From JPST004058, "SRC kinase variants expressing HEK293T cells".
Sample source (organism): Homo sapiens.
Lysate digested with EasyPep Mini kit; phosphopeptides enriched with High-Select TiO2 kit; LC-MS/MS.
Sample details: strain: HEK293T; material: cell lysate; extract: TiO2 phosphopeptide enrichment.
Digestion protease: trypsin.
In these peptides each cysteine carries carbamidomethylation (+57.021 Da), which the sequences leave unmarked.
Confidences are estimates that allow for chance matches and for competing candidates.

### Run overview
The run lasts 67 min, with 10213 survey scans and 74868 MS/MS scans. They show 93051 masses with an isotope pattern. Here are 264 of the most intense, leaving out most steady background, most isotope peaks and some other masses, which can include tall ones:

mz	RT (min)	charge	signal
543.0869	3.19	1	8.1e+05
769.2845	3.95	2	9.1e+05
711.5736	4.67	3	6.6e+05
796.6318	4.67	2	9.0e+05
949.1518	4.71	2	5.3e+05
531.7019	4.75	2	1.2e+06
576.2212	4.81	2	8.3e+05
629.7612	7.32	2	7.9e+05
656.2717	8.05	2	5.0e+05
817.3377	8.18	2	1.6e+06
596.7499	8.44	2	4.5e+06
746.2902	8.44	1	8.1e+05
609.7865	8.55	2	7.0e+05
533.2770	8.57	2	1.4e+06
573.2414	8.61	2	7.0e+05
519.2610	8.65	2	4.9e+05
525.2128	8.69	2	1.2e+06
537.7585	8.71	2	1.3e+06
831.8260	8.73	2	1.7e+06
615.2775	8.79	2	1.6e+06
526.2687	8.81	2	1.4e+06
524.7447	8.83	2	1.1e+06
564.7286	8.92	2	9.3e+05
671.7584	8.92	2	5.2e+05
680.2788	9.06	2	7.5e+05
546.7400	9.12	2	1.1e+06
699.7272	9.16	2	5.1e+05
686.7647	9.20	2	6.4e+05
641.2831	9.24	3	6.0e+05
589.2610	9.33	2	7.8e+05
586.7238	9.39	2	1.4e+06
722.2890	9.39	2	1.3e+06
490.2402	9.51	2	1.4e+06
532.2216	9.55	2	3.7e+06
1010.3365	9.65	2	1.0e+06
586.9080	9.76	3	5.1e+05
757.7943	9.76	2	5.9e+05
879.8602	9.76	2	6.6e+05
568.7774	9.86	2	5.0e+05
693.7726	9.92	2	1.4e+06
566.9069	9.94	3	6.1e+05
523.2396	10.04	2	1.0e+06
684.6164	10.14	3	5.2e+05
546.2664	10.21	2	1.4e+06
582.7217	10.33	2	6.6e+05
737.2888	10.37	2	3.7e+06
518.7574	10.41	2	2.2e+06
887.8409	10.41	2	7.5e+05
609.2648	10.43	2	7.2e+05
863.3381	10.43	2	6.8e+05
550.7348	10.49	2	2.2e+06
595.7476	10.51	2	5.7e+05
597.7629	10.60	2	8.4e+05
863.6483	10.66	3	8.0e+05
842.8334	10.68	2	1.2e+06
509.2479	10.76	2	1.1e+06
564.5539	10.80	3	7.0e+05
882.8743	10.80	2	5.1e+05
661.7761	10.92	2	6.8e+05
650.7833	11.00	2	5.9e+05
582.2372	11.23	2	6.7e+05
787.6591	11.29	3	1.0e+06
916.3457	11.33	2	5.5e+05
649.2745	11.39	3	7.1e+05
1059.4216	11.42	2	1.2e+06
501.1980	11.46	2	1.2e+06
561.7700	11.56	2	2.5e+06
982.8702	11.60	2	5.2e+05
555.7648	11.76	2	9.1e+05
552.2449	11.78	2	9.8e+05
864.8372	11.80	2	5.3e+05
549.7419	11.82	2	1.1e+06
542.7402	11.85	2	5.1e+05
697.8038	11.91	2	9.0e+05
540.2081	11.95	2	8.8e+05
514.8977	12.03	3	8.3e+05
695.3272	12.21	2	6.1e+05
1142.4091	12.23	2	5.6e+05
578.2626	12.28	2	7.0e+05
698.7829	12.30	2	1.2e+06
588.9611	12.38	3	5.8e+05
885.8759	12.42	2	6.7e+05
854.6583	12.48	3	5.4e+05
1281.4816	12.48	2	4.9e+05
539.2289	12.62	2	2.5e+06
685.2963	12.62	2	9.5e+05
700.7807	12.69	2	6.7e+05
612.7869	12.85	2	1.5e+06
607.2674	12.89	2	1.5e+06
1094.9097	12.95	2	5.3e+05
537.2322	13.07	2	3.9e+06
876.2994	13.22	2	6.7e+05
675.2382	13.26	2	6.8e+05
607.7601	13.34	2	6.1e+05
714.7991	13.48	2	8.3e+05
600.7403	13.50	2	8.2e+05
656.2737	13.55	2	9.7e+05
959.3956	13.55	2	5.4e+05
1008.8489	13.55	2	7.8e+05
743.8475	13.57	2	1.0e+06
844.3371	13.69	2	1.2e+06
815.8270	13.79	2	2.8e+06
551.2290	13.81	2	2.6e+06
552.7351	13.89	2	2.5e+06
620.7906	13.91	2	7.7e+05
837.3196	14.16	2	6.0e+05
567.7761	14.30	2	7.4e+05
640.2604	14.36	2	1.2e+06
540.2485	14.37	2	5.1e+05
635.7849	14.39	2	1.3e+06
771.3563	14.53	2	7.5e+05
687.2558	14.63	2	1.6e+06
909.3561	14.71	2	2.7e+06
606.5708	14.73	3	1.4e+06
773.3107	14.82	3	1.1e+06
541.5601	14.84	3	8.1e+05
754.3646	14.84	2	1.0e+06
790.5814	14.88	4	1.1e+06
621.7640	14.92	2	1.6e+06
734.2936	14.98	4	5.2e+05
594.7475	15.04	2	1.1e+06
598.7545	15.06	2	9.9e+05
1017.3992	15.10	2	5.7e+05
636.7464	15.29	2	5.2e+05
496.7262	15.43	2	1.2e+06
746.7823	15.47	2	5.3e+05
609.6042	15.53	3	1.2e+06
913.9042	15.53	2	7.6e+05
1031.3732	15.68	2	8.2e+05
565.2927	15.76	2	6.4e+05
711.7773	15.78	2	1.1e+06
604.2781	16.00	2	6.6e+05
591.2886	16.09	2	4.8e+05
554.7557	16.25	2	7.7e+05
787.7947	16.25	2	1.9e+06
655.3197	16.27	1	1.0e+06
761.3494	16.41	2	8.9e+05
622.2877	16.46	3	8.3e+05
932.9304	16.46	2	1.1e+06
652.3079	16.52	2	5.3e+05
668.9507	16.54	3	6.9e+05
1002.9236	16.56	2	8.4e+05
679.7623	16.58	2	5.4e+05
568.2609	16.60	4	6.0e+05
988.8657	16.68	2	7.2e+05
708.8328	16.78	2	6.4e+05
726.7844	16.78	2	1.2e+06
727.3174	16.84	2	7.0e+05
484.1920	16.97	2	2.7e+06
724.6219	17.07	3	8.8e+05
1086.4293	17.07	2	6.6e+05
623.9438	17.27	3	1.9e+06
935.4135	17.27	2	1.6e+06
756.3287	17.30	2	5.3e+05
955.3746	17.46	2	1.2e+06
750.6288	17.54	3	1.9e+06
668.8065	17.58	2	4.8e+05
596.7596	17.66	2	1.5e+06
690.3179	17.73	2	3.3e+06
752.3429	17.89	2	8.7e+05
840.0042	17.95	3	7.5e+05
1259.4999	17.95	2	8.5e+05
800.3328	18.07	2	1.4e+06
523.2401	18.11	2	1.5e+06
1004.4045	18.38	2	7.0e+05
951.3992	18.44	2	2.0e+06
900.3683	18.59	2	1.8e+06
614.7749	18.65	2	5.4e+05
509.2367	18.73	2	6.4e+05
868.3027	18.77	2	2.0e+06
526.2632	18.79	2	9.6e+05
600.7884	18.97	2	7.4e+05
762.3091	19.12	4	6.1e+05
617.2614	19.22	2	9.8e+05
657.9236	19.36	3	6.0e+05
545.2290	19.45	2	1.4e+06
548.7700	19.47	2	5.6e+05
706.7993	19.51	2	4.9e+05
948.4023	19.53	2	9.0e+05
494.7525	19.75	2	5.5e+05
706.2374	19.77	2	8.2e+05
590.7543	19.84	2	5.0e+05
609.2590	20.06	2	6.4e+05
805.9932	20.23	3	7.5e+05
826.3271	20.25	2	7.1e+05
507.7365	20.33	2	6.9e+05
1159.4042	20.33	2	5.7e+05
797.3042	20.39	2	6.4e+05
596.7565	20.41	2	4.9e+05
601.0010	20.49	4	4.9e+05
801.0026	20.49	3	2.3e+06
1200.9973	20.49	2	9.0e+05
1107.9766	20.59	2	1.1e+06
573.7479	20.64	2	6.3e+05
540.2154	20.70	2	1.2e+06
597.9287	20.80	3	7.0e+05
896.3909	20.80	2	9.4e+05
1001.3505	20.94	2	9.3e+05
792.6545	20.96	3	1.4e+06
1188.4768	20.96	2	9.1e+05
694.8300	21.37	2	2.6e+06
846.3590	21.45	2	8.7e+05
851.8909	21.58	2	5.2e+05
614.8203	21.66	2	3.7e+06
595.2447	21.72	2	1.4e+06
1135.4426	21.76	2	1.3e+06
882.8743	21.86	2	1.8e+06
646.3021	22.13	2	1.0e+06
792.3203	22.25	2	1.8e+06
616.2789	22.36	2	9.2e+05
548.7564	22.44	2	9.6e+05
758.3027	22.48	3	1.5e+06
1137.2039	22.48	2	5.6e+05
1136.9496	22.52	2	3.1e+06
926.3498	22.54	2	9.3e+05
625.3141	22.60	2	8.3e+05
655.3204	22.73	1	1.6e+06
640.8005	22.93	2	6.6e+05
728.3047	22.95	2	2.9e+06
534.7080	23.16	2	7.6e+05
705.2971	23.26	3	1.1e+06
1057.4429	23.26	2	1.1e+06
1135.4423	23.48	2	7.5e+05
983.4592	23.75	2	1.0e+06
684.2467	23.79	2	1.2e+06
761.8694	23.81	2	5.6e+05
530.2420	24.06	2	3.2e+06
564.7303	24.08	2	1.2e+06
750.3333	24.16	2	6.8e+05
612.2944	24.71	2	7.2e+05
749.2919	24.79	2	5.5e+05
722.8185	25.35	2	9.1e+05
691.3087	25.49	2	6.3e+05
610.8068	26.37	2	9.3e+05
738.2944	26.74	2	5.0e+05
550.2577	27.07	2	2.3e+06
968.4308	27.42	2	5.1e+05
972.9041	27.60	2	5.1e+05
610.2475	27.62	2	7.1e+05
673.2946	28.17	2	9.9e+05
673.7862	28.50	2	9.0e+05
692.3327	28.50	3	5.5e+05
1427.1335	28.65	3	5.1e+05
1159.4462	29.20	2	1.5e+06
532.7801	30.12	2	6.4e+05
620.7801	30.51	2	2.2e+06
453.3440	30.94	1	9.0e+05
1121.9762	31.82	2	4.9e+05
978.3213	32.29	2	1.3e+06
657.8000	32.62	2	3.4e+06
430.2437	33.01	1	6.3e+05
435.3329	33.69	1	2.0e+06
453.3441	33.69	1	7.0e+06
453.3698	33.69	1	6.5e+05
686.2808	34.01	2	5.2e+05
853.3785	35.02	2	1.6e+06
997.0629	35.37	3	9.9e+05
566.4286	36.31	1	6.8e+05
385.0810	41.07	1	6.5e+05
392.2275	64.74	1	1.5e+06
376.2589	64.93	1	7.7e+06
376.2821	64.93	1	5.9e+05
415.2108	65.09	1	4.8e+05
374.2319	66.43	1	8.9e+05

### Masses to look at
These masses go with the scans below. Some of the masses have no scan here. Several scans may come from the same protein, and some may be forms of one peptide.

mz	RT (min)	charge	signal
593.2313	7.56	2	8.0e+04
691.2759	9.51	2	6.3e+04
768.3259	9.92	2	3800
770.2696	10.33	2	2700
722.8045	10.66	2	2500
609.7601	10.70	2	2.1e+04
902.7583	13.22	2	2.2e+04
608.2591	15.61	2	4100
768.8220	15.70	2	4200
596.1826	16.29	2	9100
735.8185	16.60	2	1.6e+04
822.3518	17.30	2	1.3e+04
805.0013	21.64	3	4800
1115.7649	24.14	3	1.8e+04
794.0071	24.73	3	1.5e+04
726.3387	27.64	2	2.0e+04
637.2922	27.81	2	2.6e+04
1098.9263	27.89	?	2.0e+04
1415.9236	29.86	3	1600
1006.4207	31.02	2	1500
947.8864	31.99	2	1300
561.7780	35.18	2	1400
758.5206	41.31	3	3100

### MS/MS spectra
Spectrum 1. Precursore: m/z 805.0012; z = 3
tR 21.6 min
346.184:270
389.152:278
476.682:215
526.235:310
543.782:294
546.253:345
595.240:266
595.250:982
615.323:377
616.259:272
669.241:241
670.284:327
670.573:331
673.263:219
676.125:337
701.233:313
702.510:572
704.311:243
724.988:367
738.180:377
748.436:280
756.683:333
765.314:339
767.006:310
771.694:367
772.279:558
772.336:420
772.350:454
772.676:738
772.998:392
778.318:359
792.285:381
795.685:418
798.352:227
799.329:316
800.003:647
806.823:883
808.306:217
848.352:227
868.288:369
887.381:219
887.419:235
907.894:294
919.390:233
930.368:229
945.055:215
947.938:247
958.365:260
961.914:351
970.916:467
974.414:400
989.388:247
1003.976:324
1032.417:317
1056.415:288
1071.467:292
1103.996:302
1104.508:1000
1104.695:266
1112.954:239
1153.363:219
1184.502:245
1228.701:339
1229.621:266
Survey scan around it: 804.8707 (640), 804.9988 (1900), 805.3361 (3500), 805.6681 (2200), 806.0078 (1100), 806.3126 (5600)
Sequence: unidentified

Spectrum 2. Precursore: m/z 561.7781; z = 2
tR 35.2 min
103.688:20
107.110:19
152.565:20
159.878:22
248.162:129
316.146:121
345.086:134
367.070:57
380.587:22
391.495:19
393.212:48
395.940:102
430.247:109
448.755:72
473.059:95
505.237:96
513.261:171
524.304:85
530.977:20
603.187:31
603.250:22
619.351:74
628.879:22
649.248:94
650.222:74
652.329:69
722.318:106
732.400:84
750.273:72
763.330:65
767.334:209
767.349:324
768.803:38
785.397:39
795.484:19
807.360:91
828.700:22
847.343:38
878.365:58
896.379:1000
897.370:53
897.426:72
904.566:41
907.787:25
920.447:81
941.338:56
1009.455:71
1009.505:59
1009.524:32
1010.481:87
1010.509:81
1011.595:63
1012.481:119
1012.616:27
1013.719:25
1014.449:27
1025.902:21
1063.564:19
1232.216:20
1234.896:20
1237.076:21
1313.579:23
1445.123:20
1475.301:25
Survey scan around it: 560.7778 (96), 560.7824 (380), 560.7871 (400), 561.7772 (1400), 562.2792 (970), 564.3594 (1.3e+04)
Sequence: LIEY(ph)YLTK
Est. probability: 0.98
From: Nuclear receptor coactivator 7 (NCOA7, Q8NI08)
Explained peaks: {"248.162": "y2", "505.237": "y7^2", "524.304": "y4", "767.334": "y5", "878.365": "y6-18", "896.379": "y6", "1009.455": "y7"}

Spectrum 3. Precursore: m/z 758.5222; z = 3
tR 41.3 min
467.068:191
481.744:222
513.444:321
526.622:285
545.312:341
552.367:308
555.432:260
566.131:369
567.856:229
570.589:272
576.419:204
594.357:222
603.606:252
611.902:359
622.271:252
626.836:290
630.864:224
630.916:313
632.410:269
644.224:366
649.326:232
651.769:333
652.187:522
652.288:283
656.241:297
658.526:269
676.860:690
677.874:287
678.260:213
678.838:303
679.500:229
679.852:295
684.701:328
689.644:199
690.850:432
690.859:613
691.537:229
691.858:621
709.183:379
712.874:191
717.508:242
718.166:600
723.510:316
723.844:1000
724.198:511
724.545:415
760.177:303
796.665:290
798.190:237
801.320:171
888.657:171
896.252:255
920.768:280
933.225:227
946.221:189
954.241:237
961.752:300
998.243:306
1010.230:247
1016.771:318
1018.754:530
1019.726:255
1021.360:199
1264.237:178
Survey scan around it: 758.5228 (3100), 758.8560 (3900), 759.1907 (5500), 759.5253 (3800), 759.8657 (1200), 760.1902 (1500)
Sequence: no confident match

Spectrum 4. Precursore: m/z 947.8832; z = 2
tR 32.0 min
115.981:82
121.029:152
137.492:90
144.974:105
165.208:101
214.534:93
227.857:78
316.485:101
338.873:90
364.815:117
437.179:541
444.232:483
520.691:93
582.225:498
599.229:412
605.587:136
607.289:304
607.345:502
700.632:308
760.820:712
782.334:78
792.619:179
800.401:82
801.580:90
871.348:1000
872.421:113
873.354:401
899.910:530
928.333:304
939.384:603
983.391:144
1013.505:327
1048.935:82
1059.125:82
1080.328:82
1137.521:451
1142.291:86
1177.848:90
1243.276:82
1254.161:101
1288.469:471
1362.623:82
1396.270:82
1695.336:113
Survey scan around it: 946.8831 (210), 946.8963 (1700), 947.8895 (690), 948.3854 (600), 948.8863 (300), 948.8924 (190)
Sequence: IYCVACQELDS(ph)DVDK
Est. probability: 0.90
From: Protein ZNRD2 (ZNRD2, O60232)
Explained peaks: {"437.179": "b3", "607.289": "b5", "760.820": "y13-98^2", "871.348": "y7", "939.384": "precursor-17^2", "1137.521": "b9", "1288.469": "y10"}

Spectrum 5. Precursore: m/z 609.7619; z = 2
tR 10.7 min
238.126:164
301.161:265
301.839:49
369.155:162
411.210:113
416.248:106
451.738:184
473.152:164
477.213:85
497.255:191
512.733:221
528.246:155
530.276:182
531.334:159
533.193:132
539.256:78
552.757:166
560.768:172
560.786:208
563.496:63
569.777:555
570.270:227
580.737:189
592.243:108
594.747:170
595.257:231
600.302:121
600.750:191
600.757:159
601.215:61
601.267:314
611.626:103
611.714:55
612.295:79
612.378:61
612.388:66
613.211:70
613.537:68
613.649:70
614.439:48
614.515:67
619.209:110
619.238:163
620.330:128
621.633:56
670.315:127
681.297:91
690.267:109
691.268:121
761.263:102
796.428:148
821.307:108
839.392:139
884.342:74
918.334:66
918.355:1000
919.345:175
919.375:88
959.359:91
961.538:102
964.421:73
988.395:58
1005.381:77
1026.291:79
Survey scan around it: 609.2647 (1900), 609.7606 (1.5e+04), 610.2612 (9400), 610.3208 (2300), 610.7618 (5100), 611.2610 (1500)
Sequence: SGRPMASGY(ph)GR
Est. probability: 0.90
From: A-kinase anchor protein 8-like (AKAP8L, Q9ULX6)
Explained peaks: {"301.161": "b3", "560.768": "precursor-98^2", "600.302": "b6", "600.750": "precursor-18^2", "601.215": "y5-18", "619.238": "y5", "670.315": "b7-17", "690.267": "y6", "821.307": "y7", "918.355": "y8"}

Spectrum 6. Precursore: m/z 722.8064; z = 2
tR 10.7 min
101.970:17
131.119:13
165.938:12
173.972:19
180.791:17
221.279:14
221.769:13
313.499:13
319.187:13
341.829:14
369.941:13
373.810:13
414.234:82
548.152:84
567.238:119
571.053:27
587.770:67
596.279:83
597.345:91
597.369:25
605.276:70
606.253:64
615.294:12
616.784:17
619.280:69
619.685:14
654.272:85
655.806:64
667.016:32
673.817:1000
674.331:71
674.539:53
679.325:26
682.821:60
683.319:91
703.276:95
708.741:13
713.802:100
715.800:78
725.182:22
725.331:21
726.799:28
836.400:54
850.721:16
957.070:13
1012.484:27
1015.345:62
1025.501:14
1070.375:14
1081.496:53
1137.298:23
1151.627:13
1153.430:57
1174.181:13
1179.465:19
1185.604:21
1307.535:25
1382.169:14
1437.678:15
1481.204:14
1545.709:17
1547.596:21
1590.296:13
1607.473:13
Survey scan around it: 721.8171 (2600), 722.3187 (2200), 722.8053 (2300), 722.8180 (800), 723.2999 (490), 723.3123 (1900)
Sequence: HQS(ph)DGNEIAHTR
Est. probability: 0.90
From: Signal-induced proliferation-associated 1-like protein 1 (SIPA1L1, O43166)
Explained peaks: {"548.152": "b4", "597.345": "y5", "605.276": "y11-98^2", "654.272": "y11^2", "673.817": "precursor-98^2", "713.802": "precursor-18^2", "1012.484": "y9", "1015.345": "b9-17", "1081.496": "y10-98", "1179.465": "y10", "1307.535": "y11"}

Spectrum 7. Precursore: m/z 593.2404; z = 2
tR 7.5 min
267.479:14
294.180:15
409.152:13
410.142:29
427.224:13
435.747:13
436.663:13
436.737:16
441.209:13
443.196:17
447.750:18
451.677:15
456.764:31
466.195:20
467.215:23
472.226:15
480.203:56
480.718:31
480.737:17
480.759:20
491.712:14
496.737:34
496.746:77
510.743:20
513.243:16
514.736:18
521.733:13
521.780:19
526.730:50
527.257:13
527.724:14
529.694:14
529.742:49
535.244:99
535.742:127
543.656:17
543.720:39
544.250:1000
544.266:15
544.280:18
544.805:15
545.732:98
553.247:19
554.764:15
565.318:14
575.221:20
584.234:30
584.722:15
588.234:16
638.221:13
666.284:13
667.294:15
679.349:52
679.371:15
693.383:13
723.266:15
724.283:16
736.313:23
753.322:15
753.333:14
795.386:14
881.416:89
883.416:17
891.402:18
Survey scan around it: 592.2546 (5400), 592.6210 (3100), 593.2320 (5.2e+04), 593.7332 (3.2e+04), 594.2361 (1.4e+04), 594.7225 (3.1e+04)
Sequence: S(ph)HSDNDRFK
Est. probability: 0.99
From: Serine/arginine-rich splicing factor 10 (SRSF10, O75494)
Explained peaks: {"294.180": "y2", "409.152": "b4-98", "441.209": "y7^2", "544.250": "precursor-98^2", "565.318": "y4", "584.234": "precursor-18^2", "584.722": "precursor-17^2", "638.221": "b6-98", "679.349": "y5", "881.416": "y7"}

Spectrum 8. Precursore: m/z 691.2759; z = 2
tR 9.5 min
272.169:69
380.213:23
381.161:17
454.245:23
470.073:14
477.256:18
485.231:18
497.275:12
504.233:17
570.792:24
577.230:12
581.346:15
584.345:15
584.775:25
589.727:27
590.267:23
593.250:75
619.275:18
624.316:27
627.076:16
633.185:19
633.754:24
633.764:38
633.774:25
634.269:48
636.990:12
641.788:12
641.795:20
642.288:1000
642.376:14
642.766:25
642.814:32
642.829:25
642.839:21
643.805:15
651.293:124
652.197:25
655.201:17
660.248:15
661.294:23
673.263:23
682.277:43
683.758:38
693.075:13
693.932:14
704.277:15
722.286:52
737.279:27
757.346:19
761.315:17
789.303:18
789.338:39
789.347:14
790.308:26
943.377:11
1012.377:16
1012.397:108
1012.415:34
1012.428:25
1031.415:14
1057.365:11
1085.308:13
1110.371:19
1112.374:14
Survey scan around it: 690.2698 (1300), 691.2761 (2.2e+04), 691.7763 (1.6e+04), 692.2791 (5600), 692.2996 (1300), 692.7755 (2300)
Sequence: DSGREDEPGS(ph)PR
Est. probability: 0.90
From: Tumor suppressor candidate gene 1 protein (TUSC1, Q2TAM9)
Explained peaks: {"272.169": "y2", "584.775": "y11-98^2", "593.250": "y5", "624.316": "y6-98", "633.764": "y11^2", "634.269": "y11^2 isotope", "642.288": "precursor-98^2", "660.248": "b6", "682.277": "precursor-18^2", "704.277": "y6-18", "722.286": "y6", "789.303": "b7", "943.377": "b9", "1012.397": "b10-98", "1110.371": "b10"}

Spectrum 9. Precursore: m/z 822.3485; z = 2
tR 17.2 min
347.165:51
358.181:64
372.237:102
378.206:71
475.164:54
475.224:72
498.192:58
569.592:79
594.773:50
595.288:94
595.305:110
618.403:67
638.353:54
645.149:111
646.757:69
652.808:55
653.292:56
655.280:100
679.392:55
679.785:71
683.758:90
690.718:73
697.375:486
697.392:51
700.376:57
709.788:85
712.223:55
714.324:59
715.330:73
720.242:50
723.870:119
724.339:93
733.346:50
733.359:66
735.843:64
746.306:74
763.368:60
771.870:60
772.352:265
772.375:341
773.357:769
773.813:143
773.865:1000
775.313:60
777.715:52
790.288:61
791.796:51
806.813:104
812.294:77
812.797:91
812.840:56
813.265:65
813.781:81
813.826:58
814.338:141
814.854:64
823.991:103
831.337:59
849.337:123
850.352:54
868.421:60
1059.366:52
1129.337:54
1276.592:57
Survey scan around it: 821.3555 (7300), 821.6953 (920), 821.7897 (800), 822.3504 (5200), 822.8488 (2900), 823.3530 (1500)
Sequence: GCTSSSSLS(ph)PPRGDR
Est. probability: 0.55
From: RNA-binding region-containing protein 3 (RNPC3, Q96LT9), if the peptide is right
Explained peaks: {"347.165": "y3", "475.164": "b5-18", "697.375": "y6", "773.357": "precursor-98^2", "773.865": "precursor-98^2 isotope", "813.826": "precursor-17^2", "849.337": "b9-98"}

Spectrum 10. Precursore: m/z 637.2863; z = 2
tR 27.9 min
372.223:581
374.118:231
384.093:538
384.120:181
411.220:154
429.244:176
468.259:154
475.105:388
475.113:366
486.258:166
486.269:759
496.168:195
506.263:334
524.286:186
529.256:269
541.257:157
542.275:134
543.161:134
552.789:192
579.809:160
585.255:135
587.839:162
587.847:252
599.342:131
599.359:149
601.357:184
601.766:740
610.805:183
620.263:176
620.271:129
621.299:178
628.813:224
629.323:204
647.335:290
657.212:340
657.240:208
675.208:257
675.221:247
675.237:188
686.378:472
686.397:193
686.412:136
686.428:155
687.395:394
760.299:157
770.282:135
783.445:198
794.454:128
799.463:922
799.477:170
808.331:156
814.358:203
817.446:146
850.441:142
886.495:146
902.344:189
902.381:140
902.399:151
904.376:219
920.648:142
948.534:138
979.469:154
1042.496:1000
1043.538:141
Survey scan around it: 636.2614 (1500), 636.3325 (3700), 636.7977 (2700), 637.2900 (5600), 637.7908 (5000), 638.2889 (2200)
Sequence: ACY(ph)LSINPQK
Est. probability: 0.99
From: Beta-centractin (ACTR1B, P42025) (or a close relative)
Explained peaks: {"372.223": "y3", "468.259": "y4-18", "475.105": "b3", "486.269": "y4", "599.359": "y5", "601.766": "y9^2", "657.212": "b5-18", "675.221": "b5", "686.378": "y6", "770.282": "b6-18", "799.463": "y7", "902.344": "b7", "1042.496": "y8"}

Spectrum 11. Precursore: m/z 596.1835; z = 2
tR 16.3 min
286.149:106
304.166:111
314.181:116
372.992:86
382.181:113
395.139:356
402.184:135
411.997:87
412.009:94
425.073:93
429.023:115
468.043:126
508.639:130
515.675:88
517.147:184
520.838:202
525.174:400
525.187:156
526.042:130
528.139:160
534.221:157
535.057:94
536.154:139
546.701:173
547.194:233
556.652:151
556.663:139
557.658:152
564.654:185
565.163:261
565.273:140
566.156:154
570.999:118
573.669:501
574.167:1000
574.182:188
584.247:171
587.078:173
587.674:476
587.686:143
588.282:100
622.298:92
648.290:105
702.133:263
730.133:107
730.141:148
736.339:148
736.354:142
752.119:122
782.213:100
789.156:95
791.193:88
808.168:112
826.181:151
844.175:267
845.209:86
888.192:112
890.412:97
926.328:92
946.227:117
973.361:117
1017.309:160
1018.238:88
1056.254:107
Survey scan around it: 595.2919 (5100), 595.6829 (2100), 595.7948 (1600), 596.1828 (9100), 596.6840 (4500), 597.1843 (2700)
Sequence: unknown

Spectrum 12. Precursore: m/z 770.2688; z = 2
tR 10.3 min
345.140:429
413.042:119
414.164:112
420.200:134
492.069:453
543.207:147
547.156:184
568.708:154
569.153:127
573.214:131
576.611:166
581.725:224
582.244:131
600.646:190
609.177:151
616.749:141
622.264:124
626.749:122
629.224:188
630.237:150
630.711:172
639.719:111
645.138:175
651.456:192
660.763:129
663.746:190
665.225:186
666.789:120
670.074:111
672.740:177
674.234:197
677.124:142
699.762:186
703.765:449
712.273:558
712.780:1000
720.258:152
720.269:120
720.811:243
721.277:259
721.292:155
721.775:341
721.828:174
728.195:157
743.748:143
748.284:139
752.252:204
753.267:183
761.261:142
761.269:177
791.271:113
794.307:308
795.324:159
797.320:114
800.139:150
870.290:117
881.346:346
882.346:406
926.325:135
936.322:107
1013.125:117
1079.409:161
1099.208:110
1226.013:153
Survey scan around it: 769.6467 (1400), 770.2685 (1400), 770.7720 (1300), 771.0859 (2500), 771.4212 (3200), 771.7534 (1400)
Sequence: SSSTS(ph)ESGDSDNMR
Est. probability: 0.80
From: Ankyrin repeat domain-containing protein 17 (ANKRD17, O75179), if the peptide is right
Explained peaks: {"345.140": "b4-18", "420.200": "y3", "622.264": "y5", "630.711": "y11-18^2", "639.719": "y11^2", "674.234": "y12-18^2", "720.258": "y6-17", "721.277": "precursor-98^2", "721.775": "precursor-98^2 isotope", "761.261": "precursor-18^2", "794.307": "y7", "881.346": "y8", "1079.409": "y10-98"}

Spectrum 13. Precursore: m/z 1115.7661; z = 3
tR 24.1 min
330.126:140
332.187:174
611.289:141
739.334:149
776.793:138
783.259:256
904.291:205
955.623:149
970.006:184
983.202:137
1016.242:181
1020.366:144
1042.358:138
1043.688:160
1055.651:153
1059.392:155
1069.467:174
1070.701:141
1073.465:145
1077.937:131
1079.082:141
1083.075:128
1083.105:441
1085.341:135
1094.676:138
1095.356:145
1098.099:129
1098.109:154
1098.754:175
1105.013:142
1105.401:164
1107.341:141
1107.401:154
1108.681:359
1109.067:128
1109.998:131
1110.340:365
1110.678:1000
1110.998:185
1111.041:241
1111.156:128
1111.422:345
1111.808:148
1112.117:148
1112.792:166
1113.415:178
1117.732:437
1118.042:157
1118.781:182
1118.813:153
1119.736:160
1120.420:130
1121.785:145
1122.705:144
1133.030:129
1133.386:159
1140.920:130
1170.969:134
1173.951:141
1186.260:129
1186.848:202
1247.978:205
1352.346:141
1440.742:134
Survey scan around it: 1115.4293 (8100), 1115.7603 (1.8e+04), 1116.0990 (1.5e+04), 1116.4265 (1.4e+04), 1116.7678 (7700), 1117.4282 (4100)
Sequence: AEEPPSQLDQDTQVQDM(ox)DEGS(ph)DDEEEGQK
Est. probability: 0.55
From: Splicing factor 3A subunit 1 (SF3A1, Q15459), if the peptide is right
Explained peaks: {"330.126": "b3", "332.187": "y3", "739.334": "b7", "904.291": "y15^2", "1059.392": "y18-18^2", "1083.105": "precursor-98^3", "1140.920": "y20-98^2"}

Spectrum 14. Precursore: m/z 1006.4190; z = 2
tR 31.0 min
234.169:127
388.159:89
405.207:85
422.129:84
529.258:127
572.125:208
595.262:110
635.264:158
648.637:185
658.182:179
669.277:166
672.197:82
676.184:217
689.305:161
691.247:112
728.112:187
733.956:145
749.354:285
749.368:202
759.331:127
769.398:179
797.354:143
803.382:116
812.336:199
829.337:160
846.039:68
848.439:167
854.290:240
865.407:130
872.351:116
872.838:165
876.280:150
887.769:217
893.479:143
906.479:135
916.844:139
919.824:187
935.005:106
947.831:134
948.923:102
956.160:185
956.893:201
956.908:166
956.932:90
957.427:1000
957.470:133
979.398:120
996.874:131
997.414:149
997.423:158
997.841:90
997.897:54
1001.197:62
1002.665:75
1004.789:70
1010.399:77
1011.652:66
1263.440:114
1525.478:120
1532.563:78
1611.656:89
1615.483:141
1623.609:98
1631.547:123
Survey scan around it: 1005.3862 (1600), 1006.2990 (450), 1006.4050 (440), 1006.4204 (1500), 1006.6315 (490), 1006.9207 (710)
Sequence: KGSSGNAS(ph)EVS(ph)VACLTER
Est. probability: 0.15
Runners-up: KGSS(ph)GNAS(ph)EVSVACLTER (0.10); KGS(ph)SGNAS(ph)EVSVACLTER (0.10); KGSS(ph)GNASEVS(ph)VACLTER (0.10)
These differ only in where the modification sits.
From: Cytospin-A (SPECC1L, Q69YQ0), if the peptide is right
Explained peaks (first sequence): {"405.207": "y3", "749.368": "y6", "848.439": "y7", "957.427": "precursor-98^2", "979.398": "b10-18", "997.414": "b10", "997.423": "y8-18", "997.897": "precursor-17^2", "1263.440": "b12"}

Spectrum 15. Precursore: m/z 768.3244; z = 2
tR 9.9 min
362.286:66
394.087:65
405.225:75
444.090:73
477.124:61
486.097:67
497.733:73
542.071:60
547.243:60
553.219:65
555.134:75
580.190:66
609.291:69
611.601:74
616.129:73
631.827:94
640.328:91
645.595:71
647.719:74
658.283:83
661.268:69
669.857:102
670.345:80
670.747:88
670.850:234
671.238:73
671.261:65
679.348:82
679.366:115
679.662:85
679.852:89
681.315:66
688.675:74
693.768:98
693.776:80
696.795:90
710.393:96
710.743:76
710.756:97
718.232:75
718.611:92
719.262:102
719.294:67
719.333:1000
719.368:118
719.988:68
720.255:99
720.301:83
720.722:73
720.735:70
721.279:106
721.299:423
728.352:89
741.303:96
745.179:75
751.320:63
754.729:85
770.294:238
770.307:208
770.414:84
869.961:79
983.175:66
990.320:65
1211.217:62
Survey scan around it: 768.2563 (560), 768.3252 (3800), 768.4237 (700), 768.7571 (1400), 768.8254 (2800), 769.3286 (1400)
Sequence: RTSS(ph)SERVS(ph)PGGR
Est. probability: 0.30
Runners-up: RTSSS(ph)ERVS(ph)PGGR (0.30); RTSS(ph)S(ph)ERVSPGGR (0.10); RTS(ph)SSERVS(ph)PGGR (0.05)
These differ only in where the modification sits.
From: Echinoderm microtubule-associated protein-like 1 (EML1, O00423), if the peptide is right
Explained peaks (first sequence): {"547.243": "y10-98^2", "553.219": "y5", "710.393": "y7-98", "719.333": "precursor-98^2"}

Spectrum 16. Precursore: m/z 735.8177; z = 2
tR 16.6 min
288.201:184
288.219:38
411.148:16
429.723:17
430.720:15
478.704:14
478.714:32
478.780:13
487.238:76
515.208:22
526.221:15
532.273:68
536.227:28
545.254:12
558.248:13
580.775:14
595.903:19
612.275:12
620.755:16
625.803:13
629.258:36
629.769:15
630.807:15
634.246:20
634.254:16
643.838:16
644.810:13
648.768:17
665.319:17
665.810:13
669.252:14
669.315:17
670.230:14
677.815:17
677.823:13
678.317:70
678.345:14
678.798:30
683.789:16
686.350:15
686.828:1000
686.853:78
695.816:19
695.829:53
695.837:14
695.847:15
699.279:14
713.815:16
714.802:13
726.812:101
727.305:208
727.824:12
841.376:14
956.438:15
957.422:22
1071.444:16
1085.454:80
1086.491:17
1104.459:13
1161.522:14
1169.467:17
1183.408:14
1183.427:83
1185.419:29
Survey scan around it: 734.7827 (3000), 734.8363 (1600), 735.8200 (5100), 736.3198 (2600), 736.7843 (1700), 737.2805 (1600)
Sequence: NVADDTRS(ph)EDLR
Est. probability: 0.80
Runners-up: NVADDT(ph)RSEDLR (0.20)
These differ only in where the modification sits.
From: Serine/arginine-rich splicing factor 10 (SRSF10, O75494)
Explained peaks (first sequence): {"288.201": "y2", "429.723": "y7-98^2", "478.714": "y7^2", "487.238": "y8-98^2", "515.208": "b5", "532.273": "y4", "536.227": "y8^2", "620.755": "y10-17^2", "629.258": "y10^2", "648.768": "b11^2", "678.798": "y11^2", "686.828": "precursor-98^2", "699.279": "y5", "726.812": "precursor-18^2", "727.305": "precursor-17^2", "841.376": "b8-98", "956.438": "y7", "1071.444": "y8", "1085.454": "b10-98", "1169.467": "y9-17", "1183.427": "b10"}

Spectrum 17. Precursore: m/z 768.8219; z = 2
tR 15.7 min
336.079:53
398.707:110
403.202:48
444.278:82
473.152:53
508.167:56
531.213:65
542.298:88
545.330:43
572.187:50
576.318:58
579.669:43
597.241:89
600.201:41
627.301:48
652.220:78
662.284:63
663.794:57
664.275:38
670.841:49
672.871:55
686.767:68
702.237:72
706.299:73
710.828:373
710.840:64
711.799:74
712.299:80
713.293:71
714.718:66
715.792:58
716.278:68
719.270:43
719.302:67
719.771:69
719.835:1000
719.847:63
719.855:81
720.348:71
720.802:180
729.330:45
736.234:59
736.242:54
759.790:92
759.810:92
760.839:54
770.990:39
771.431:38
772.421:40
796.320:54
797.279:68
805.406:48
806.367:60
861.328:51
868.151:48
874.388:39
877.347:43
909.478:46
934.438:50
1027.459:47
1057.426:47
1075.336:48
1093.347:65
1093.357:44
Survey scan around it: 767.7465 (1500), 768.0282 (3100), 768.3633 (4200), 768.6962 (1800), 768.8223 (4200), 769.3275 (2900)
Sequence: RSSTS(ph)S(ph)EPTPTVK
Est. probability: 0.15
Runners-up: RSS(ph)TSS(ph)EPTPTVK (0.10); RS(ph)STSS(ph)EPTPTVK (0.10); RSS(ph)TS(ph)SEPTPTVK (0.10)
These differ only in where the modification sits.
From: Cytospin-A (SPECC1L, Q69YQ0), if the peptide is right
Explained peaks (first sequence): {"444.278": "y4", "545.330": "y5", "597.241": "b11-98^2", "686.767": "b12-18^2", "719.835": "precursor-98^2", "759.810": "precursor-18^2", "771.431": "y7", "797.279": "b7-98", "1075.336": "b9-18", "1093.357": "b9"}

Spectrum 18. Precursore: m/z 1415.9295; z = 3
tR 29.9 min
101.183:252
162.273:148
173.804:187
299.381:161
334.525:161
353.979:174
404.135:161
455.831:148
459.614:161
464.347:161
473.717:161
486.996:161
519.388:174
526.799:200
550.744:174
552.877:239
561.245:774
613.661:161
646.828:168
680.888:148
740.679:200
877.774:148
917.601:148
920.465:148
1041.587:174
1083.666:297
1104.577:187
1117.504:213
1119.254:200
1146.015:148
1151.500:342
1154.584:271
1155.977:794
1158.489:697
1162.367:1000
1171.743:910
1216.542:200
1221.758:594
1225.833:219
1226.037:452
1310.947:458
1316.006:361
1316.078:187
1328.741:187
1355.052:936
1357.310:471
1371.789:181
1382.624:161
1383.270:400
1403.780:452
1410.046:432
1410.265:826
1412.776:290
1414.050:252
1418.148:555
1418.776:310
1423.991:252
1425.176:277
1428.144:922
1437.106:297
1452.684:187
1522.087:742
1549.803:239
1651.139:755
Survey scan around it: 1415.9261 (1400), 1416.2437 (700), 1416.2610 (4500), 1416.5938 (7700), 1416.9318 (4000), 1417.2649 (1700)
Sequence: none found

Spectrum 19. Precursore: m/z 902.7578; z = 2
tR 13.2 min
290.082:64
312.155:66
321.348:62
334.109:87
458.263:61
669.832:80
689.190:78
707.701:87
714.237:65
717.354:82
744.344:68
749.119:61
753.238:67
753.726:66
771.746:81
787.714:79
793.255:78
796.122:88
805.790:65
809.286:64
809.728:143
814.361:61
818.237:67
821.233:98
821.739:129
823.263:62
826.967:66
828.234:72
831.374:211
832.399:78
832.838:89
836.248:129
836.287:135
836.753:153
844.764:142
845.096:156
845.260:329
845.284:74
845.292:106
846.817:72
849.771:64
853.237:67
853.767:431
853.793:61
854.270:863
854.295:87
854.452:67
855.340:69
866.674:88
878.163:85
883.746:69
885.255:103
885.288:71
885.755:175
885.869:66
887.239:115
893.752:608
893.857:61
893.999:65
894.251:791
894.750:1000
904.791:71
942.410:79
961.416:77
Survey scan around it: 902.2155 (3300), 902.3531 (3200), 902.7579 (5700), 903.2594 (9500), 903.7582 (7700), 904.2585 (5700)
Sequence: none found

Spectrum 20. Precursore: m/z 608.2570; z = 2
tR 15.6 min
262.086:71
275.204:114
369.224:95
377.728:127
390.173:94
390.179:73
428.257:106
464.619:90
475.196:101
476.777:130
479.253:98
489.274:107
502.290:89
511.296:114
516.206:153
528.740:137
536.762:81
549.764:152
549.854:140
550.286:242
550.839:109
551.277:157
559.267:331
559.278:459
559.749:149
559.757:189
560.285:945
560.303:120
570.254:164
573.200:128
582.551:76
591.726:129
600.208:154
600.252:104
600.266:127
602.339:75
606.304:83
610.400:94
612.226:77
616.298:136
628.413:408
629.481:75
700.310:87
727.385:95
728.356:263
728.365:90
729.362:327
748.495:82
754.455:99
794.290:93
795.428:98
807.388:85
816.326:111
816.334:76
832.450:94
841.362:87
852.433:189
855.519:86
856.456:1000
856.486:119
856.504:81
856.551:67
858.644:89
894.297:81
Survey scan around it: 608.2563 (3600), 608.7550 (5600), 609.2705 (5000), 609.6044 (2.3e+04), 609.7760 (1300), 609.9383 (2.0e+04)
Sequence: REDDVIKT(ph)C
Est. probability: 0.90
From: Pseudouridylate synthase TRUB1 (TRUB1, Q8WWH5)
Explained peaks: {"262.086": "y2-98", "390.179": "y3-98", "516.206": "b4", "559.267": "precursor-98^2", "602.339": "y5-98", "700.310": "y5", "728.356": "b6", "856.456": "b7"}

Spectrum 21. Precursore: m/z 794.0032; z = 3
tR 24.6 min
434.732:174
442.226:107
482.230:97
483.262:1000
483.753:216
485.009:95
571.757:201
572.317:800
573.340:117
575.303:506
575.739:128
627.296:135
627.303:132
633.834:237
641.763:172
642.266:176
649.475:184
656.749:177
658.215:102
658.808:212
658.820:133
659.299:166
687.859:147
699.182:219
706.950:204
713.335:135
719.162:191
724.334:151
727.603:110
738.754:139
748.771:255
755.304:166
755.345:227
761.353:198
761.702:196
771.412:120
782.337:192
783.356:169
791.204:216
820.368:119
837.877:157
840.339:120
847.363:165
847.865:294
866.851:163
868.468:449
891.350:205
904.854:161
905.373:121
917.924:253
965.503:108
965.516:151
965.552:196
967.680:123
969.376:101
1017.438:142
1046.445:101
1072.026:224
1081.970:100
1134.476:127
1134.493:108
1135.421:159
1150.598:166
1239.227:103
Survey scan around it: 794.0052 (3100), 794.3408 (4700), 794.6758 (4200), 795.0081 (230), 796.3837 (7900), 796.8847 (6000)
Sequence: EHYPVSS(ph)PSS(ph)PSPPAQPGGVSR
Est. probability: 0.45
Runners-up: EHYPVSS(ph)PS(ph)SPSPPAQPGGVSR (0.10); EHY(ph)PVSS(ph)PSSPSPPAQPGGVSR (0.10); EHYPVS(ph)SPSS(ph)PSPPAQPGGVSR (0.05)
These differ only in where the modification sits.
From: Ankyrin repeat domain-containing protein 17 (ANKRD17, O75179), if the peptide is right
Explained peaks (first sequence): {"434.732": "y9^2", "483.262": "y10^2", "572.317": "y6", "575.303": "y12^2", "658.808": "y13^2", "713.335": "b6", "761.353": "precursor-98^3", "771.412": "y8", "782.337": "b7-98", "868.468": "y9", "904.854": "b16^2", "965.516": "y10"}

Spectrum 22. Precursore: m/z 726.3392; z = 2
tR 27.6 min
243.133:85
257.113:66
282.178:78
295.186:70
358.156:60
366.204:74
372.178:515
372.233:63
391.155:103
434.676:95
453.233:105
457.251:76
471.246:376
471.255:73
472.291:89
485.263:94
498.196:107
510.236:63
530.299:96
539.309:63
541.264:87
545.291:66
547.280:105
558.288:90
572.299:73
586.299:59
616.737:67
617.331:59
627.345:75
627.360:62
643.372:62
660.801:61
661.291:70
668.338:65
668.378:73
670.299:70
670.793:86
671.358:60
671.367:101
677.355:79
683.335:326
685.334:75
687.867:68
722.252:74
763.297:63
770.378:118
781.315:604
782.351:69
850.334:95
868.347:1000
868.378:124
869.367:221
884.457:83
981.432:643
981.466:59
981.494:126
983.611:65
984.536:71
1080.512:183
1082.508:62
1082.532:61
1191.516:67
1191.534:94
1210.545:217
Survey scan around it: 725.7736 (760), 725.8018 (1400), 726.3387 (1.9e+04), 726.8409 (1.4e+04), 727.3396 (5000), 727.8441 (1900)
Sequence: IEEVLSPEGS(ph)PSK
Est. probability: 0.70
Runners-up: IEEVLSPEGSPS(ph)K (0.30)
These differ only in where the modification sits.
From: Gamma-adducin (ADD3, Q9UEY8)
Explained peaks (first sequence): {"243.133": "b2", "372.178": "b3", "391.155": "y7^2", "434.676": "y8^2", "453.233": "b4-18", "471.246": "b4", "498.196": "y4", "643.372": "a6", "660.801": "y12-18^2", "661.291": "y12-17^2", "671.358": "b6", "677.355": "precursor-98^2", "683.335": "y7-98", "763.297": "y7-18", "770.378": "y8-98", "781.315": "y7", "850.334": "y8-18", "868.347": "y8", "981.432": "y9", "1080.512": "y10", "1191.534": "y11-18"}

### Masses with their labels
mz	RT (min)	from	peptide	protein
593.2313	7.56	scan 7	S(ph)HSDNDRFK	SRSF10
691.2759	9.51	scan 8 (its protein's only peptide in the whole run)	DSGREDEPGS(ph)PR	TUSC1 (rests on one peptide)
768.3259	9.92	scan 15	RTSS(ph)SERVS(ph)PGGR (only a guess)	EML1, if the peptide is right
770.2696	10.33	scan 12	SSSTS(ph)ESGDSDNMR (uncertain)	ANKRD17, if the peptide is right
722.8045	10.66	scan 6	HQS(ph)DGNEIAHTR	SIPA1L1
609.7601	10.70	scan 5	SGRPMASGY(ph)GR	AKAP8L
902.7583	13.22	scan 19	not assigned	-
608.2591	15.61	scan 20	REDDVIKT(ph)C	TRUB1
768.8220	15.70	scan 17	RSSTS(ph)S(ph)EPTPTVK (only a guess)	SPECC1L, if the peptide is right
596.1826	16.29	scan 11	not assigned	-
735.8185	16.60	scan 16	NVADDTRS(ph)EDLR (site uncertain)	SRSF10
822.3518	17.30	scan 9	GCTSSSSLS(ph)PPRGDR (uncertain)	RNPC3, if the peptide is right
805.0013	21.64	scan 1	not assigned	-
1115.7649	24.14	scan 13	AEEPPSQLDQDTQVQDM(ox)DEGS(ph)DDEEEGQK (uncertain)	SF3A1, if the peptide is right
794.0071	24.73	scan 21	EHYPVSS(ph)PSS(ph)PSPPAQPGGVSR (only a guess)	ANKRD17, if the peptide is right
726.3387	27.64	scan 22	IEEVLSPEGS(ph)PSK (site uncertain)	ADD3
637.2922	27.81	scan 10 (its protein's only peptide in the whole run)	ACY(ph)LSINPQK	ACTR1B (or a close relative) (rests on one peptide)
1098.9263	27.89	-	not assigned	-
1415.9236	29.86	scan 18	not assigned	-
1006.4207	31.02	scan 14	KGSSGNAS(ph)EVS(ph)VACLTER (only a guess)	SPECC1L, if the peptide is right
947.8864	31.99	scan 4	IYCVACQELDS(ph)DVDK	ZNRD2
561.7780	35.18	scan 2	LIEY(ph)YLTK	NCOA7
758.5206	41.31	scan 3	not assigned	-

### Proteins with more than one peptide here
- Scans 7 and 16: 2 peptides of Serine/arginine-rich splicing factor 10 (SRSF10, O75494). These scans cover residues 16-27 and 158-166 of its 262 residues.